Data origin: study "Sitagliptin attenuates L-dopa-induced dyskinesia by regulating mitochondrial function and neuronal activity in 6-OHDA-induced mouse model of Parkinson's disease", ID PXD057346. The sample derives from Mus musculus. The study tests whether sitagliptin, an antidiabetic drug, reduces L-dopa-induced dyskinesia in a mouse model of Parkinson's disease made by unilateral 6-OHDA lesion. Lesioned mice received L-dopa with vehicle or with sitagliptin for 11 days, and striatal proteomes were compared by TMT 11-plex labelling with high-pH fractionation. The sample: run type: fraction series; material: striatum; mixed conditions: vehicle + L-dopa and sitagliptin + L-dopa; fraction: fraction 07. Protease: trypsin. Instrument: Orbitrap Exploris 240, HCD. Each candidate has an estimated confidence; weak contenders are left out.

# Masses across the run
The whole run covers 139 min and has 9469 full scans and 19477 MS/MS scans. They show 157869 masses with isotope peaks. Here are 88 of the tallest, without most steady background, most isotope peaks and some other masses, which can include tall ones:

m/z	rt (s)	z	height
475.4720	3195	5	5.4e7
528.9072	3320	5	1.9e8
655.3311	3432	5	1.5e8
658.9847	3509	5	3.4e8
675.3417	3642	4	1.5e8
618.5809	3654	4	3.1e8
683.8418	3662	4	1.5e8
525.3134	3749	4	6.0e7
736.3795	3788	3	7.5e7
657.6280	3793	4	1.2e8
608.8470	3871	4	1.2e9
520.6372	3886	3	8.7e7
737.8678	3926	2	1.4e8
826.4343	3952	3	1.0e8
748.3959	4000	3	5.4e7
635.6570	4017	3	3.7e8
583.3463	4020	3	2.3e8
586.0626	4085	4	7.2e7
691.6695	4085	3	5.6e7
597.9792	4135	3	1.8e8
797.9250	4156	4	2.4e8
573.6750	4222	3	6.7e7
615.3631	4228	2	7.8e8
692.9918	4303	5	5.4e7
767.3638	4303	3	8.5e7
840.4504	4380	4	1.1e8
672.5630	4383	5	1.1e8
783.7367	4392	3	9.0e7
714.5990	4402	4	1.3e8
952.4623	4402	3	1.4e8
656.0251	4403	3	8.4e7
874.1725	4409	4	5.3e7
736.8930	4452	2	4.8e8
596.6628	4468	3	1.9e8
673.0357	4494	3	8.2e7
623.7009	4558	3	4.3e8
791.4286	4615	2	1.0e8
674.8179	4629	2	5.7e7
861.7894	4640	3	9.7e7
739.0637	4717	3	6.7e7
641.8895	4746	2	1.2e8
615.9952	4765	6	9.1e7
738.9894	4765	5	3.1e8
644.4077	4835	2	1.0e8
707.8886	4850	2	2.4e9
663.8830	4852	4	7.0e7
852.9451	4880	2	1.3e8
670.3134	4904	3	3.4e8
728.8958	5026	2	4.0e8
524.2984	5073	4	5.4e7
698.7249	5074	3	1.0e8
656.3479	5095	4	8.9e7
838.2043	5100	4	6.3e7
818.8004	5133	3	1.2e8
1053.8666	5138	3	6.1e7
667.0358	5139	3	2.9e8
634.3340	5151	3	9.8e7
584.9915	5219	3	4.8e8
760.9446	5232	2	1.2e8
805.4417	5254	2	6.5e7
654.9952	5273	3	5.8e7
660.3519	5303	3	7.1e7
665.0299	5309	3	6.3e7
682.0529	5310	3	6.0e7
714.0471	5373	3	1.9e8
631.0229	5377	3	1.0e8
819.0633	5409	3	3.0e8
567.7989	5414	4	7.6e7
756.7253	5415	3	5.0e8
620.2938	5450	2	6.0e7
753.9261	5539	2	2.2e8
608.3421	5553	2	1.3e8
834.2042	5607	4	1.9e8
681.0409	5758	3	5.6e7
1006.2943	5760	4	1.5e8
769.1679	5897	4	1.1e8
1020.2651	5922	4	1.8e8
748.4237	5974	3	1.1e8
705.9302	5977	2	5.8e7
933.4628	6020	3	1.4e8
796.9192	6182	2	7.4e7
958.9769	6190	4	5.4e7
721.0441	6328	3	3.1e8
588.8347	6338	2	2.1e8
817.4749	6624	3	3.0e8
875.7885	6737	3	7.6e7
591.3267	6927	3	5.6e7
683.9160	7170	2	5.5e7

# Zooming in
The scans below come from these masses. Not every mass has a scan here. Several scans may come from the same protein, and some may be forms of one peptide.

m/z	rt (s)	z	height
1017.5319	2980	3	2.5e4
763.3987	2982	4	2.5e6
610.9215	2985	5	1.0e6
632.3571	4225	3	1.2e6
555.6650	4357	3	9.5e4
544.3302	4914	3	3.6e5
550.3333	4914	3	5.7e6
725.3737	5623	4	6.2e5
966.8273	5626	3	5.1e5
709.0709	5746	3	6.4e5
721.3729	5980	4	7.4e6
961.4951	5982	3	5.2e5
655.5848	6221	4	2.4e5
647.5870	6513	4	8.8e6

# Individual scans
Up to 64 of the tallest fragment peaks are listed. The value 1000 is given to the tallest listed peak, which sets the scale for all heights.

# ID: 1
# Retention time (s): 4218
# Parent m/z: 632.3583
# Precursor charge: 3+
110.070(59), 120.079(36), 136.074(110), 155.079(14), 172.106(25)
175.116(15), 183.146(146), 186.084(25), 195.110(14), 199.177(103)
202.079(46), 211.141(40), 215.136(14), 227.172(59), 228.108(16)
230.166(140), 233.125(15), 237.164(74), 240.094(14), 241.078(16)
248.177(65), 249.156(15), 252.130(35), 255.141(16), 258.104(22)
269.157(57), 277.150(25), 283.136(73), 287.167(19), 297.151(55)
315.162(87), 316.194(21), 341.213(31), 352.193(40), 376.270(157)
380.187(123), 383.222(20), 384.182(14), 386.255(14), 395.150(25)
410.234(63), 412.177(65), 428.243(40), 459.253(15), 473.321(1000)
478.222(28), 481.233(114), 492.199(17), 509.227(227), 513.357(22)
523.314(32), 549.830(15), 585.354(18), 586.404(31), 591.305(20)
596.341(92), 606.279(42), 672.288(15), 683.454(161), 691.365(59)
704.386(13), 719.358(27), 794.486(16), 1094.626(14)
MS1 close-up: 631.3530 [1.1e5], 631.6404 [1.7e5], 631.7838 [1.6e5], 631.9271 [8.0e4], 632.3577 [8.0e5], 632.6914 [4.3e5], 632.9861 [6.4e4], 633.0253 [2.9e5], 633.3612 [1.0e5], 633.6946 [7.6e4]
Possible peptides:
1) LINSLYPPGQEPIPK(tmt) (confidence 0.99)
Source protein: Transgelin-3 (Tagln3, Q9R1Q8)
Peak assignments: {"473.32": "y2", "509.23": "internal-PPGQE", "683.45": "y4", "376.27": "y1", "183.15": "internal-PI-CO", "230.17": "intact tag", "380.19": "internal-PPGQ", "136.07": "Y immonium", "199.18": "a2", "596.34": "y9 2+", "315.16": "internal-INS", "237.16": "y2 2+", "283.14": "internal-PGQ", "412.18": "internal-PGQE", "410.23": "b4-H2O", "227.17": "b2", "297.15": "internal-INS-H2O", "202.08": "internal-NS", "606.28": "internal-PPGQEP", "211.14": "internal-PI", "428.24": "b4", "252.13": "internal-PPG", "523.31": "b5-H2O", "586.40": "y3", "341.21": "b3", "478.22": "internal-NSLY", "277.15": "internal-LY", "186.08": "internal-GQ", "258.10": "internal-QE", "794.49": "y5-H2O", "249.16": "internal-LY-CO", "195.11": "internal-PP", "1094.63": "y8", "155.08": "internal-PG", "240.09": "internal-QE-H2O", "704.39": "b6"}

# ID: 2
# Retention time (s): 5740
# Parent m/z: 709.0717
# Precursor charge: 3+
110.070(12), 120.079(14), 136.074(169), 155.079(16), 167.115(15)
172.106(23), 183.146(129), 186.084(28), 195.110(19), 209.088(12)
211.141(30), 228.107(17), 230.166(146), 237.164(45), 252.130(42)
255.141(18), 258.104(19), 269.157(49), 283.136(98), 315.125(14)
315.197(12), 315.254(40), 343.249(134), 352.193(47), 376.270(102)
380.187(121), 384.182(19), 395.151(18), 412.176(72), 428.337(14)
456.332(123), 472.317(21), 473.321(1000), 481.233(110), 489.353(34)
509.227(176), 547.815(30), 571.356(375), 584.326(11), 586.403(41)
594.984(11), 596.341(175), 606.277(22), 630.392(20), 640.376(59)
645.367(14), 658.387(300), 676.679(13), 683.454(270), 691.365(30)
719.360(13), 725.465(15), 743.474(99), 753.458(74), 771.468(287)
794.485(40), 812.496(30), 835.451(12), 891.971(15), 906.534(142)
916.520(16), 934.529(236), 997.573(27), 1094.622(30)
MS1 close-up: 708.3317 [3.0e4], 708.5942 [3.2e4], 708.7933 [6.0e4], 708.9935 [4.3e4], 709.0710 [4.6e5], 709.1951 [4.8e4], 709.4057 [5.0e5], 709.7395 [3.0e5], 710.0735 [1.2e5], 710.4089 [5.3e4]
Against scan 1, this peptide measures about 230.14 Da heavier. Shared peaks include that scan's y1, y2, y2 2+, y3, y4, y8 and y9 2+. Shifted by that mass: that scan's b3 to 571.36, b4 to 658.39, b6 to 934.53.
Possible peptides:
1) (tmt)-LIN(deam)SLYPPGQEPIPK(tmt) (confidence 0.99)
Source protein: Transgelin-3 (Tagln3, Q9R1Q8)
Peak assignments: {"473.32": "y2", "571.36": "b3", "658.39": "b4", "771.47": "b5", "683.45": "y4", "934.53": "b6", "509.23": "internal-PPGQE", "596.34": "y9 2+", "136.07": "Y immonium", "230.17": "intact tag", "906.53": "a6", "343.25": "b1", "183.15": "internal-PI-CO", "456.33": "b2", "380.19": "internal-PPGQ", "376.27": "y1", "743.47": "a5", "283.14": "internal-PGQ", "753.46": "b5-H2O", "412.18": "internal-PGQE", "640.38": "b4-H2O", "237.16": "y2 2+", "252.13": "internal-PPG", "586.40": "y3", "794.49": "y5-H2O", "315.25": "a1", "547.82": "y8 2+", "1094.62": "y8", "812.50": "y5", "211.14": "internal-PI", "186.08": "internal-GQ", "997.57": "y7", "606.28": "internal-PPGQEP", "630.39": "a4", "258.10": "internal-QE", "195.11": "internal-PP", "155.08": "internal-PG", "916.52": "b6-H2O", "167.12": "internal-PP-CO", "428.34": "a2", "315.13": "internal-GQE"}

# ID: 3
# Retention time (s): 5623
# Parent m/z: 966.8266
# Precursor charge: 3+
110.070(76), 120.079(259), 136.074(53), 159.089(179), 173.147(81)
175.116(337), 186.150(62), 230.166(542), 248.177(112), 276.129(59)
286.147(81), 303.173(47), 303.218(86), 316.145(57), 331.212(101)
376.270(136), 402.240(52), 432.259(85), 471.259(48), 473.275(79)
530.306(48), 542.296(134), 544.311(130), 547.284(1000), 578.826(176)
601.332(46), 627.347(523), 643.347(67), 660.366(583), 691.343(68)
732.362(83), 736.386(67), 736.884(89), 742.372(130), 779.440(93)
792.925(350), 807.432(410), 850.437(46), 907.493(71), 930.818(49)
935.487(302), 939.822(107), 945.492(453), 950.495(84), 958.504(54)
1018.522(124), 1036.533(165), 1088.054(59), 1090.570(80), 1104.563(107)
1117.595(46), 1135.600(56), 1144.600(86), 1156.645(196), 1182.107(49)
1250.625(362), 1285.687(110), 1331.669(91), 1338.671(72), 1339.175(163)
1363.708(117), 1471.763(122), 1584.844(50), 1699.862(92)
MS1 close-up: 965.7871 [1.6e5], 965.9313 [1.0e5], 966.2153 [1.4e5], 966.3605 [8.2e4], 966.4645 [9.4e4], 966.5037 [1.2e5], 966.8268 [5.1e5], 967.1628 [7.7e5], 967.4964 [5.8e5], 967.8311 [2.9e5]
Possible peptides:
1) (tmt)-TTDIFQTVDLWEGK(tmt)DM(ox)AAVQR (confidence 0.99)
Source protein: Transgelin-3 (Tagln3, Q9R1Q8)
Peak assignments: {"547.28": "b3", "660.37": "b4", "230.17": "intact tag", "627.35": "y6-CH4SO", "945.49": "prec-CH4SO 3+", "807.43": "b5", "1250.63": "b9", "175.12": "y1", "935.49": "b6", "120.08": "F immonium", "1156.65": "y9-CH4SO", "159.09": "W immonium", "1036.53": "b7", "742.37": "y7-CH4SO", "544.31": "y5", "1018.52": "b7-H2O", "1471.76": "y11-CH4SO", "1363.71": "b10", "1285.69": "y10-CH4SO", "1104.56": "b15 2+", "331.21": "b1", "779.44": "a5", "1699.86": "y13-CH4SO", "1331.67": "y10-H2O", "303.22": "a1", "432.26": "b2", "286.15": "y2-NH3", "473.28": "y4", "907.49": "a6", "691.34": "y6", "276.13": "internal-FQ", "316.15": "internal-TVD", "1135.60": "b8", "402.24": "y3", "1584.84": "y12-CH4SO", "530.31": "internal-GK(tmt)D", "303.17": "y2", "1117.60": "b8-H2O"}

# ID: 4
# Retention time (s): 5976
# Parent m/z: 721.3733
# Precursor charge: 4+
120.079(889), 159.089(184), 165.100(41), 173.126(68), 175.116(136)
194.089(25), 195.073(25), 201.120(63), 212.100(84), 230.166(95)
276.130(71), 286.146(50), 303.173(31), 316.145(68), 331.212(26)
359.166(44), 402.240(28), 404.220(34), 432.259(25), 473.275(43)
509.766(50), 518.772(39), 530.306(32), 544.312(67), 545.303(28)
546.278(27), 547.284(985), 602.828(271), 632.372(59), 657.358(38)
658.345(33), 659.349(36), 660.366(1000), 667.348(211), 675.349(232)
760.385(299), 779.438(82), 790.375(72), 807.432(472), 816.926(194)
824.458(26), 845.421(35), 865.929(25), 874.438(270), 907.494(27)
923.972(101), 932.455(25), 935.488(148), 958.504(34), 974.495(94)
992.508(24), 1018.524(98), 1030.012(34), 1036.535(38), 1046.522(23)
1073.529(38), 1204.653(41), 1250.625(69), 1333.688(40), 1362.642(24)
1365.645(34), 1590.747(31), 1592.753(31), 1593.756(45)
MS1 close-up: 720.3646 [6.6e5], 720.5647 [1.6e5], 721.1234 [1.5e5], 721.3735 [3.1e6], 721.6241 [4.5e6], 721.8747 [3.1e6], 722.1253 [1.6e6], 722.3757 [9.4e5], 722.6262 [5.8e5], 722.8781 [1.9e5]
Compared with scan 3, this peptide measures about 15.99 Da lighter. Recurring here: that scan's b6, b7, b9, y1, y2, y3, y4 and y5. Shifted by that mass: scan 3's y6 to 675.35.
Possible peptides:
1) (tmt)-TTDIFQTVDLWEGK(tmt)DMAAVQR (confidence 0.99)
Source protein: Transgelin-3 (Tagln3, Q9R1Q8)
Peak assignments: {"660.37": "b4", "547.28": "b3", "120.08": "F immonium", "807.43": "b5", "760.39": "y11 2+", "602.83": "y9 2+", "874.44": "y13 2+", "675.35": "y6", "667.35": "y10 2+", "816.93": "y12 2+", "159.09": "W immonium", "935.49": "b6", "175.12": "y1", "923.97": "y14 2+", "1018.52": "b7-H2O", "230.17": "intact tag", "974.50": "y15 2+", "779.44": "a5", "790.38": "y7", "276.13": "internal-FQ", "1250.63": "b9", "316.15": "internal-TVD", "173.13": "internal-TV-CO", "544.31": "y5", "201.12": "internal-TV", "632.37": "a4", "286.15": "y2-NH3", "473.28": "y4", "1204.65": "y9", "1333.69": "y10", "1036.54": "b7", "659.35": "internal-EGK(tmt)D", "1030.01": "y16-NH3 2+", "658.35": "y10-H2O 2+", "530.31": "internal-GK(tmt)D", "303.17": "y2", "402.24": "y3", "907.49": "a6", "331.21": "b1", "432.26": "b2", "865.93": "y13-NH3 2+"}

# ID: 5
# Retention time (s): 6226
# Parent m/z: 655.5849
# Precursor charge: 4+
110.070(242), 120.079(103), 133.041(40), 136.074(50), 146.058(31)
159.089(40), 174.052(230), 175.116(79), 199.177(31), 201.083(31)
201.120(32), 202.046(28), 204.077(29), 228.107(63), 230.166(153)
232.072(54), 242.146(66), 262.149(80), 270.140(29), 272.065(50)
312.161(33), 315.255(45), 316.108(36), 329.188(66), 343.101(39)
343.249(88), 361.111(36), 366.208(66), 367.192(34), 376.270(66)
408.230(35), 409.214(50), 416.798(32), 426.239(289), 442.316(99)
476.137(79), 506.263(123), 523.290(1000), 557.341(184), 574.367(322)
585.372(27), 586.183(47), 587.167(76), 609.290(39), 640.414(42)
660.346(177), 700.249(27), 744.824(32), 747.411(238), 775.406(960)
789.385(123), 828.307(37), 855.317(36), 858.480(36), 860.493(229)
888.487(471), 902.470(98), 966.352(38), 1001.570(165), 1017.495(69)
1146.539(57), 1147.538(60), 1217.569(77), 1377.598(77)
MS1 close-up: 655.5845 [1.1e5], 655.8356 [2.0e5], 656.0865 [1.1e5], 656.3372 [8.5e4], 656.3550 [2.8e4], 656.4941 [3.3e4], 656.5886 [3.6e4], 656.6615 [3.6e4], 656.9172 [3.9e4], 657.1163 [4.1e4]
Possible peptides:
1) (tmt)-LVDW(diox)IILQC(cam)AEDIEHPPPGR (confidence 0.90)
Source protein: Transgelin-3 (Tagln3, Q9R1Q8)
Peak assignments: {"523.29": "y5", "775.41": "b4", "888.49": "b5", "426.24": "y4", "110.07": "H immonium", "747.41": "a4", "860.49": "a5", "557.34": "b3", "660.35": "y6", "1001.57": "b6", "230.17": "intact tag", "789.39": "y7", "506.26": "y5-NH3", "442.32": "b2", "902.47": "y8", "343.25": "b1", "262.15": "y5 2+", "175.12": "y1", "476.14": "internal-C(cam)AED", "1377.60": "y12", "1217.57": "y11", "1017.50": "y9", "242.15": "internal-LQ", "329.19": "y3", "1147.54": "y10 isotope", "1146.54": "y10", "232.07": "internal-C(cam)A", "409.21": "y4-NH3", "315.26": "a1", "133.04": "C(cam) immonium", "159.09": "W immonium", "609.29": "y11 2+", "343.10": "internal-C(cam)AE-H2O", "361.11": "internal-C(cam)AE", "316.11": "internal-AED", "408.23": "y4-H2O", "312.16": "y3-NH3", "744.82": "y13-NH3 2+", "201.08": "internal-AE", "204.08": "internal-C(cam)A-CO"}

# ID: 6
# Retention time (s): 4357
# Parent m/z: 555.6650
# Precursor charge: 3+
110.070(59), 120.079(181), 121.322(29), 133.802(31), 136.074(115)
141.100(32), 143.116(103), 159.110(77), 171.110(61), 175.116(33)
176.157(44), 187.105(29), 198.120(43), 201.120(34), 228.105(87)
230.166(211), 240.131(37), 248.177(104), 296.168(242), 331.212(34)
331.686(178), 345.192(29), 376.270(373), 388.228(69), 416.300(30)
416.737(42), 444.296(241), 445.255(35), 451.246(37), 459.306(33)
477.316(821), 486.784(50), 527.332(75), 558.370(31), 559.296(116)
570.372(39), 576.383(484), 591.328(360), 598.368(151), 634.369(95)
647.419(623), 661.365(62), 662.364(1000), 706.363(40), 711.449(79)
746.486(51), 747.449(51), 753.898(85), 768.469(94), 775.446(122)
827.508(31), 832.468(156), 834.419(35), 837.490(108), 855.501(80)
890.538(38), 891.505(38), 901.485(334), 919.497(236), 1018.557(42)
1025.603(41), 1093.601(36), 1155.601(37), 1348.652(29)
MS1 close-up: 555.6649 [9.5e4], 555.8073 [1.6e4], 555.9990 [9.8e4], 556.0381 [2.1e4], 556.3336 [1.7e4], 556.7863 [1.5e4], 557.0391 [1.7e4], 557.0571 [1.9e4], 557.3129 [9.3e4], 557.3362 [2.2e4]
Possible peptides:
1) (tmt)-TLM(ox)ALGSVAVTK(tmt) (confidence 0.99)
Source protein: Transgelin-3 (Tagln3, Q9R1Q8)
Peak assignments: {"662.36": "b4", "477.32": "y2", "647.42": "y4", "576.38": "y3", "376.27": "y1", "591.33": "b3", "901.49": "b7-H2O", "444.30": "b2", "919.50": "b7", "230.17": "intact tag", "832.47": "b6", "598.37": "b4-CH4SO", "775.45": "b5", "143.12": "internal-LG-CO", "634.37": "a4", "768.47": "b6-CH4SO", "855.50": "b7-CH4SO", "711.45": "b5-CH4SO", "159.11": "internal-SV-CO", "527.33": "b3-CH4SO", "171.11": "internal-LG", "747.45": "a5", "746.49": "y5", "1018.56": "b8", "1025.60": "b9-CH4SO", "891.51": "a7", "890.54": "y7", "331.21": "b1", "201.12": "internal-VT", "459.31": "y2-H2O", "558.37": "y3-H2O", "416.30": "a2", "187.11": "internal-SV"}

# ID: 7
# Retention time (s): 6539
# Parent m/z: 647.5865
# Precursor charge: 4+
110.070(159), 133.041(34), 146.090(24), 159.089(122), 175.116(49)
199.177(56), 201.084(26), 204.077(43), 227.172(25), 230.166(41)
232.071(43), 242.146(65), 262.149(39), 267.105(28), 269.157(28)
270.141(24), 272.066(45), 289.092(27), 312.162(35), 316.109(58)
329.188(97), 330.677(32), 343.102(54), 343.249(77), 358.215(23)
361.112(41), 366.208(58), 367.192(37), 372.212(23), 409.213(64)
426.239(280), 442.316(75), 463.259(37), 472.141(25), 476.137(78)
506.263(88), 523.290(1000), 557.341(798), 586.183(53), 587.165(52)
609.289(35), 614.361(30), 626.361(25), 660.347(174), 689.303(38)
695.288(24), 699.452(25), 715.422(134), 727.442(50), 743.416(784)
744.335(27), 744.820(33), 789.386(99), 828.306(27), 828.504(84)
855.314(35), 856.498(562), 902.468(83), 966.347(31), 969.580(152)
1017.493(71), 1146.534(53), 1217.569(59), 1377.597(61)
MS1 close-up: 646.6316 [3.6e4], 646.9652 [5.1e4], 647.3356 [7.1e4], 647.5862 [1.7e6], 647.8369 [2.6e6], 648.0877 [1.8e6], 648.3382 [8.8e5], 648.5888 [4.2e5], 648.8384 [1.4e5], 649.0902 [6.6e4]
Compared with scan 5, the neutral mass is about 31.99 Da lighter. Shared peaks include that scan's y6, y7, y8, y9, y10, y11, y11 2+ and y12. Moved by the same mass: that scan's b4 to 743.42, b5 to 856.50, b6 to 969.58.
Possible peptides:
1) (tmt)-LVDWIILQC(cam)AEDIEHPPPGR (confidence 0.99)
Source protein: Transgelin-3 (Tagln3, Q9R1Q8)
Peak assignments: {"523.29": "y5", "557.34": "b3", "743.42": "b4", "856.50": "b5", "426.24": "y4", "660.35": "y6", "110.07": "H immonium", "969.58": "b6", "715.42": "a4", "159.09": "W immonium", "789.39": "y7", "329.19": "y3", "506.26": "y5-NH3", "828.50": "a5", "902.47": "y8", "476.14": "internal-C(cam)AED", "343.25": "b1", "442.32": "b2", "1017.49": "y9", "242.15": "internal-LQ", "409.21": "y4-NH3", "1377.60": "y12", "1217.57": "y11", "316.11": "internal-AED", "199.18": "internal-II-CO", "343.10": "internal-C(cam)AE-H2O", "1146.53": "y10", "175.12": "y1", "204.08": "internal-C(cam)A-CO", "232.07": "internal-C(cam)A", "230.17": "intact tag", "361.11": "internal-C(cam)AE", "262.15": "y5 2+", "689.30": "y12 2+", "312.16": "y3-NH3", "609.29": "y11 2+", "133.04": "C(cam) immonium", "744.82": "y13-NH3 2+", "330.68": "y6 2+", "267.11": "internal-EH", "289.09": "internal-QC(cam)", "201.08": "internal-AE", "227.17": "internal-II"}

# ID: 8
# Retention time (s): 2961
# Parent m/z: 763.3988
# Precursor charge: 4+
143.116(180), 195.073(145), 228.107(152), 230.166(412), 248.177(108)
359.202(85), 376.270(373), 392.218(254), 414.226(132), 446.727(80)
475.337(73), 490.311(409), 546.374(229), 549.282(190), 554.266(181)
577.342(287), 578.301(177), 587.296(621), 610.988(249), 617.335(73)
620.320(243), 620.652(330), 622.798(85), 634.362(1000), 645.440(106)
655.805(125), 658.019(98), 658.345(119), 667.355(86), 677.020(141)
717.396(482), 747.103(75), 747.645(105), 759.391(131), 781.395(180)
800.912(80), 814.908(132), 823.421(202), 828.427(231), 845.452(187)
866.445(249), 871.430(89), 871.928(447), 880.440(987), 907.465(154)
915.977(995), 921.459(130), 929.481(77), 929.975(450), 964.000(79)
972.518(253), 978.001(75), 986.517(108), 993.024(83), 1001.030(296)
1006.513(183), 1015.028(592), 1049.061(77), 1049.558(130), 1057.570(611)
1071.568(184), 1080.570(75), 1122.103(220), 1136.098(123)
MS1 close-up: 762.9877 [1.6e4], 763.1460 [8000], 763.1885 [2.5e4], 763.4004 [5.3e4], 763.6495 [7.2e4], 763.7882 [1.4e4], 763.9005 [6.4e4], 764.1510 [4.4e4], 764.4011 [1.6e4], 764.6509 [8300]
Possible peptides:
1) (tmt)-RGFSEEQLRQGQNVIGLQM(ox)GSNK(tmt) (confidence 0.99)
Source protein: Transgelin-3 (Tagln3, Q9R1Q8)
Peak assignments: {"634.36": "y4", "880.44": "b13 2+", "587.30": "b13 3+", "1015.03": "b16 2+", "717.40": "y5-CH4SO", "929.98": "b14 2+", "871.93": "b13-NH3 2+", "230.17": "intact tag", "490.31": "y2", "376.27": "y1", "620.65": "b14 3+ isotope", "577.34": "y3", "620.32": "b14 3+", "823.42": "b12 2+", "549.28": "b12 3+", "845.45": "y6-CH4SO", "1071.57": "b17 2+", "1006.51": "b16-NH3 2+", "781.40": "y5", "677.02": "b16 3+", "814.91": "b12-NH3 2+", "759.39": "b11 2+", "1049.56": "y17-H2O 2+", "921.46": "b14-NH3 2+", "658.35": "b9-NH3 2+", "986.52": "b15 2+", "658.02": "b15 3+", "871.43": "b13-H2O 2+", "929.48": "y15-NH3 2+", "978.00": "b15-NH3 2+", "617.34": "y4-NH3"}

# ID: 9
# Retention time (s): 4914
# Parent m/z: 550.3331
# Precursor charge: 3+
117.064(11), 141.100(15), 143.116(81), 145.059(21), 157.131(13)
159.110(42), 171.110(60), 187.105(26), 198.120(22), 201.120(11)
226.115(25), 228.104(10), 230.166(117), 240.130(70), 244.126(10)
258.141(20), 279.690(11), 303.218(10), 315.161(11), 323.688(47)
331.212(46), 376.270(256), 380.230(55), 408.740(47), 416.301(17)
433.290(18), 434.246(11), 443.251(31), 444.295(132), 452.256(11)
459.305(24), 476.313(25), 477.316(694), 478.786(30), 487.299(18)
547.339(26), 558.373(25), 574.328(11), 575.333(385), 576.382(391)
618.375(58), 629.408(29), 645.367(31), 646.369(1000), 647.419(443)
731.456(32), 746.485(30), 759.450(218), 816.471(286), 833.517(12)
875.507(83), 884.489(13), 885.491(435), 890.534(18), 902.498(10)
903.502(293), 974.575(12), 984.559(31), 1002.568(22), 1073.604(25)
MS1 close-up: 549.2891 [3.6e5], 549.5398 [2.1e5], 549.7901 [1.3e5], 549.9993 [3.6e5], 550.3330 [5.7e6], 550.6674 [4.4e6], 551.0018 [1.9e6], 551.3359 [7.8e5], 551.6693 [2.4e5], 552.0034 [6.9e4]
Against scan 6, this peptide measures about 16.00 Da lighter. Shared peaks include scan 6's b1, b2, y1, y2, y3, y4, y5 and y7. Shifted by that mass: that scan's b3 to 575.33, b4 to 646.37, b5 to 759.45, b6 to 816.47, b7 to 903.50.
Possible peptides:
1) (tmt)-TLMALGSVAVTK(tmt) (confidence 0.99)
Source protein: Transgelin-3 (Tagln3, Q9R1Q8)
Peak assignments: {"646.37": "b4", "477.32": "y2", "647.42": "y4", "885.49": "b7-H2O", "576.38": "y3", "575.33": "b3", "903.50": "b7", "816.47": "b6", "376.27": "y1", "759.45": "b5", "444.30": "b2", "230.17": "intact tag", "875.51": "a7", "143.12": "internal-LG-CO", "240.13": "internal-LGS-H2O", "171.11": "internal-LG", "618.38": "a4", "331.21": "b1", "159.11": "internal-SV-CO", "731.46": "a5", "984.56": "b8-H2O", "746.49": "y5", "629.41": "y4-H2O", "187.11": "internal-SV", "547.34": "a3", "1073.60": "b9", "226.12": "internal-GSV-H2O", "558.37": "y3-H2O", "459.31": "y2-H2O", "1002.57": "b8", "145.06": "internal-GS", "258.14": "internal-LGS", "890.53": "y7", "416.30": "a2", "833.52": "y6", "974.58": "a8", "315.16": "internal-GSVA", "201.12": "internal-VT", "117.06": "internal-GS-CO", "279.69": "y3-H2O 2+", "303.22": "a1", "244.13": "internal-GSV"}

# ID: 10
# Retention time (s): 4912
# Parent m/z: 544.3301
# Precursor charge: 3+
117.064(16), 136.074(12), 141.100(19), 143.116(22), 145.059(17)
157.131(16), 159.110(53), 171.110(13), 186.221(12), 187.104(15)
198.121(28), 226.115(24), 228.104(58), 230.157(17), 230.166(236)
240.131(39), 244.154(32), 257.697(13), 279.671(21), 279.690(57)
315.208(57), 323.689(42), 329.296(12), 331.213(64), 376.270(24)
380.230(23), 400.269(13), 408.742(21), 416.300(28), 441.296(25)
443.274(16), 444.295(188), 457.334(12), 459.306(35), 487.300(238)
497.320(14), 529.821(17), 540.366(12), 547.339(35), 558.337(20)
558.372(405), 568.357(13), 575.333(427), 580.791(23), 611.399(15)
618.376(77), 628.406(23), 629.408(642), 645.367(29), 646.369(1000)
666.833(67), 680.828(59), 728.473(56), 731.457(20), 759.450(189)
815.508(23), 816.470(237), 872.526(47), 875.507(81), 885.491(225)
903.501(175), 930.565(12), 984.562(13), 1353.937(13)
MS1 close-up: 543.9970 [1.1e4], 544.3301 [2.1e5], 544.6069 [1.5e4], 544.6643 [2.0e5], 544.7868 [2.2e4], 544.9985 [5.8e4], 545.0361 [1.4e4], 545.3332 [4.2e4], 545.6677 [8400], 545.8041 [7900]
Compared with scan 9, the neutral mass is about 18.01 Da lighter. Shared peaks include scan 9's b1, b2, b3, b4, b5, b6, b7 and y1. Shifted by that mass: that scan's y2 to 459.31, y3 to 558.37, y4 to 629.41, y5 to 728.47, y6 to 815.51.
Possible peptides:
1) (tmt)-TLMALGSVAVT(-h2o)K(tmt) (confidence 0.90)
Source protein: Transgelin-3 (Tagln3, Q9R1Q8)
Peak assignments: {"646.37": "b4", "629.41": "y4", "575.33": "b3", "558.37": "y3", "816.47": "b6", "230.17": "intact tag", "885.49": "b7-H2O", "759.45": "b5", "444.30": "b2", "903.50": "b7", "875.51": "a7", "618.38": "a4", "331.21": "b1", "315.21": "y4 2+", "279.69": "y3 2+", "728.47": "y5", "159.11": "internal-SV-CO", "872.53": "y7", "459.31": "y2", "547.34": "a3", "416.30": "a2", "441.30": "y2-H2O", "376.27": "y1", "815.51": "y6", "143.12": "internal-LG-CO", "731.46": "a5", "145.06": "internal-GS", "230.16": "y2 2+", "117.06": "internal-GS-CO", "611.40": "y4-H2O", "187.10": "internal-SV", "984.56": "b8-H2O", "171.11": "internal-LG", "540.37": "y3-H2O"}

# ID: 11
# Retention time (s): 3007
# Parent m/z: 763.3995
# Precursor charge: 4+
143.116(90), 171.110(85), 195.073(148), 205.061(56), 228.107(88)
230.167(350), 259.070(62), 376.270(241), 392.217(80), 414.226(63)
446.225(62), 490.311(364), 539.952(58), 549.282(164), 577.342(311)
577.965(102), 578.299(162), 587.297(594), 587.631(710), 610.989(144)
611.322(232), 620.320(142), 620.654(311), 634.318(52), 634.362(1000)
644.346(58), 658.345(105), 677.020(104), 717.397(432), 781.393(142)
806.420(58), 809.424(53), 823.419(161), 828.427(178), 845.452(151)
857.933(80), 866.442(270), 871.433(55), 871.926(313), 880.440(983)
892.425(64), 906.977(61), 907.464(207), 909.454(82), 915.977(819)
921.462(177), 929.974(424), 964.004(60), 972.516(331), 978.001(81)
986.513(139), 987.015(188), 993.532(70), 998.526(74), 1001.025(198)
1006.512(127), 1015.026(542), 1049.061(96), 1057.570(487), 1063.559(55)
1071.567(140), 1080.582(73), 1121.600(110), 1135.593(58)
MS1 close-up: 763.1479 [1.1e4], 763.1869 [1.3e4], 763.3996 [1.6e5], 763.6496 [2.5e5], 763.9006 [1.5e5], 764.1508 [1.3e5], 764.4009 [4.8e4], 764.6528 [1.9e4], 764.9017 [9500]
The same precursor as scan 8. Shared peaks include that scan's b16 2+, b16 3+, b17 2+, y1, y2, y3, y4 and y5.
Possible peptides:
1) (tmt)-RGFSEEQLRQGQNVIGLQM(ox)GSNK(tmt) (confidence 0.99)
Source protein: Transgelin-3 (Tagln3, Q9R1Q8)
Peak assignments: {"634.36": "y4", "880.44": "b13 2+", "587.63": "b13 3+ isotope", "587.30": "b13 3+", "1015.03": "b16 2+", "717.40": "y5-CH4SO", "929.97": "b14 2+", "490.31": "y2", "230.17": "intact tag", "871.93": "b13-NH3 2+", "620.65": "b14 3+ isotope", "577.34": "y3", "376.27": "y1", "987.02": "b15 2+ isotope", "921.46": "b14-NH3 2+", "549.28": "b12 3+", "823.42": "b12 2+", "845.45": "y6-CH4SO", "620.32": "b14 3+", "781.39": "y5", "1071.57": "b17 2+", "986.51": "b15 2+", "1006.51": "b16-NH3 2+", "658.35": "b9-NH3 2+", "677.02": "b16 3+", "143.12": "internal-IG-CO", "171.11": "internal-IG", "909.45": "y6", "978.00": "b15-NH3 2+", "892.43": "y6-NH3", "446.23": "y6-H2O 2+", "806.42": "b5", "1135.59": "b18 2+", "205.06": "internal-M(ox)G", "871.43": "b13-H2O 2+"}

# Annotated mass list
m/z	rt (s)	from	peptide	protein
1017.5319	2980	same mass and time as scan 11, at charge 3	(tmt)-RGFSEEQLRQGQNVIGLQM(ox)GSNK(tmt)	Tagln3
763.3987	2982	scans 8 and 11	(tmt)-RGFSEEQLRQGQNVIGLQM(ox)GSNK(tmt)	Tagln3
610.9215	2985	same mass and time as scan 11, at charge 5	(tmt)-RGFSEEQLRQGQNVIGLQM(ox)GSNK(tmt)	Tagln3
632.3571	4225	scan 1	LINSLYPPGQEPIPK(tmt)	Tagln3
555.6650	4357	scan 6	(tmt)-TLM(ox)ALGSVAVTK(tmt)	Tagln3
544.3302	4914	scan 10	(tmt)-TLMALGSVAVT(-h2o)K(tmt)	Tagln3
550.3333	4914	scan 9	(tmt)-TLMALGSVAVTK(tmt)	Tagln3
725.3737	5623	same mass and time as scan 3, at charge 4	(tmt)-TTDIFQTVDLWEGK(tmt)DM(ox)AAVQR	Tagln3
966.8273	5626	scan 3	(tmt)-TTDIFQTVDLWEGK(tmt)DM(ox)AAVQR	Tagln3
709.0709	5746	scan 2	(tmt)-LIN(deam)SLYPPGQEPIPK(tmt)	Tagln3
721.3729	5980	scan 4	(tmt)-TTDIFQTVDLWEGK(tmt)DMAAVQR	Tagln3
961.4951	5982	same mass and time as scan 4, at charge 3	(tmt)-TTDIFQTVDLWEGK(tmt)DMAAVQR	Tagln3
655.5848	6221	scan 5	(tmt)-LVDW(diox)IILQC(cam)AEDIEHPPPGR	Tagln3
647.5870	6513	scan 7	(tmt)-LVDWIILQC(cam)AEDIEHPPPGR	Tagln3

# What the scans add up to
- Scans 1, 2, 3, 4, 5, 6, 7, 8, 9, 10 and 11: 5 peptides of Transgelin-3 (Tagln3, Q9R1Q8). These scans cover residues 30-49, 65-79, 107-139 and 160-182 of its 199 residues.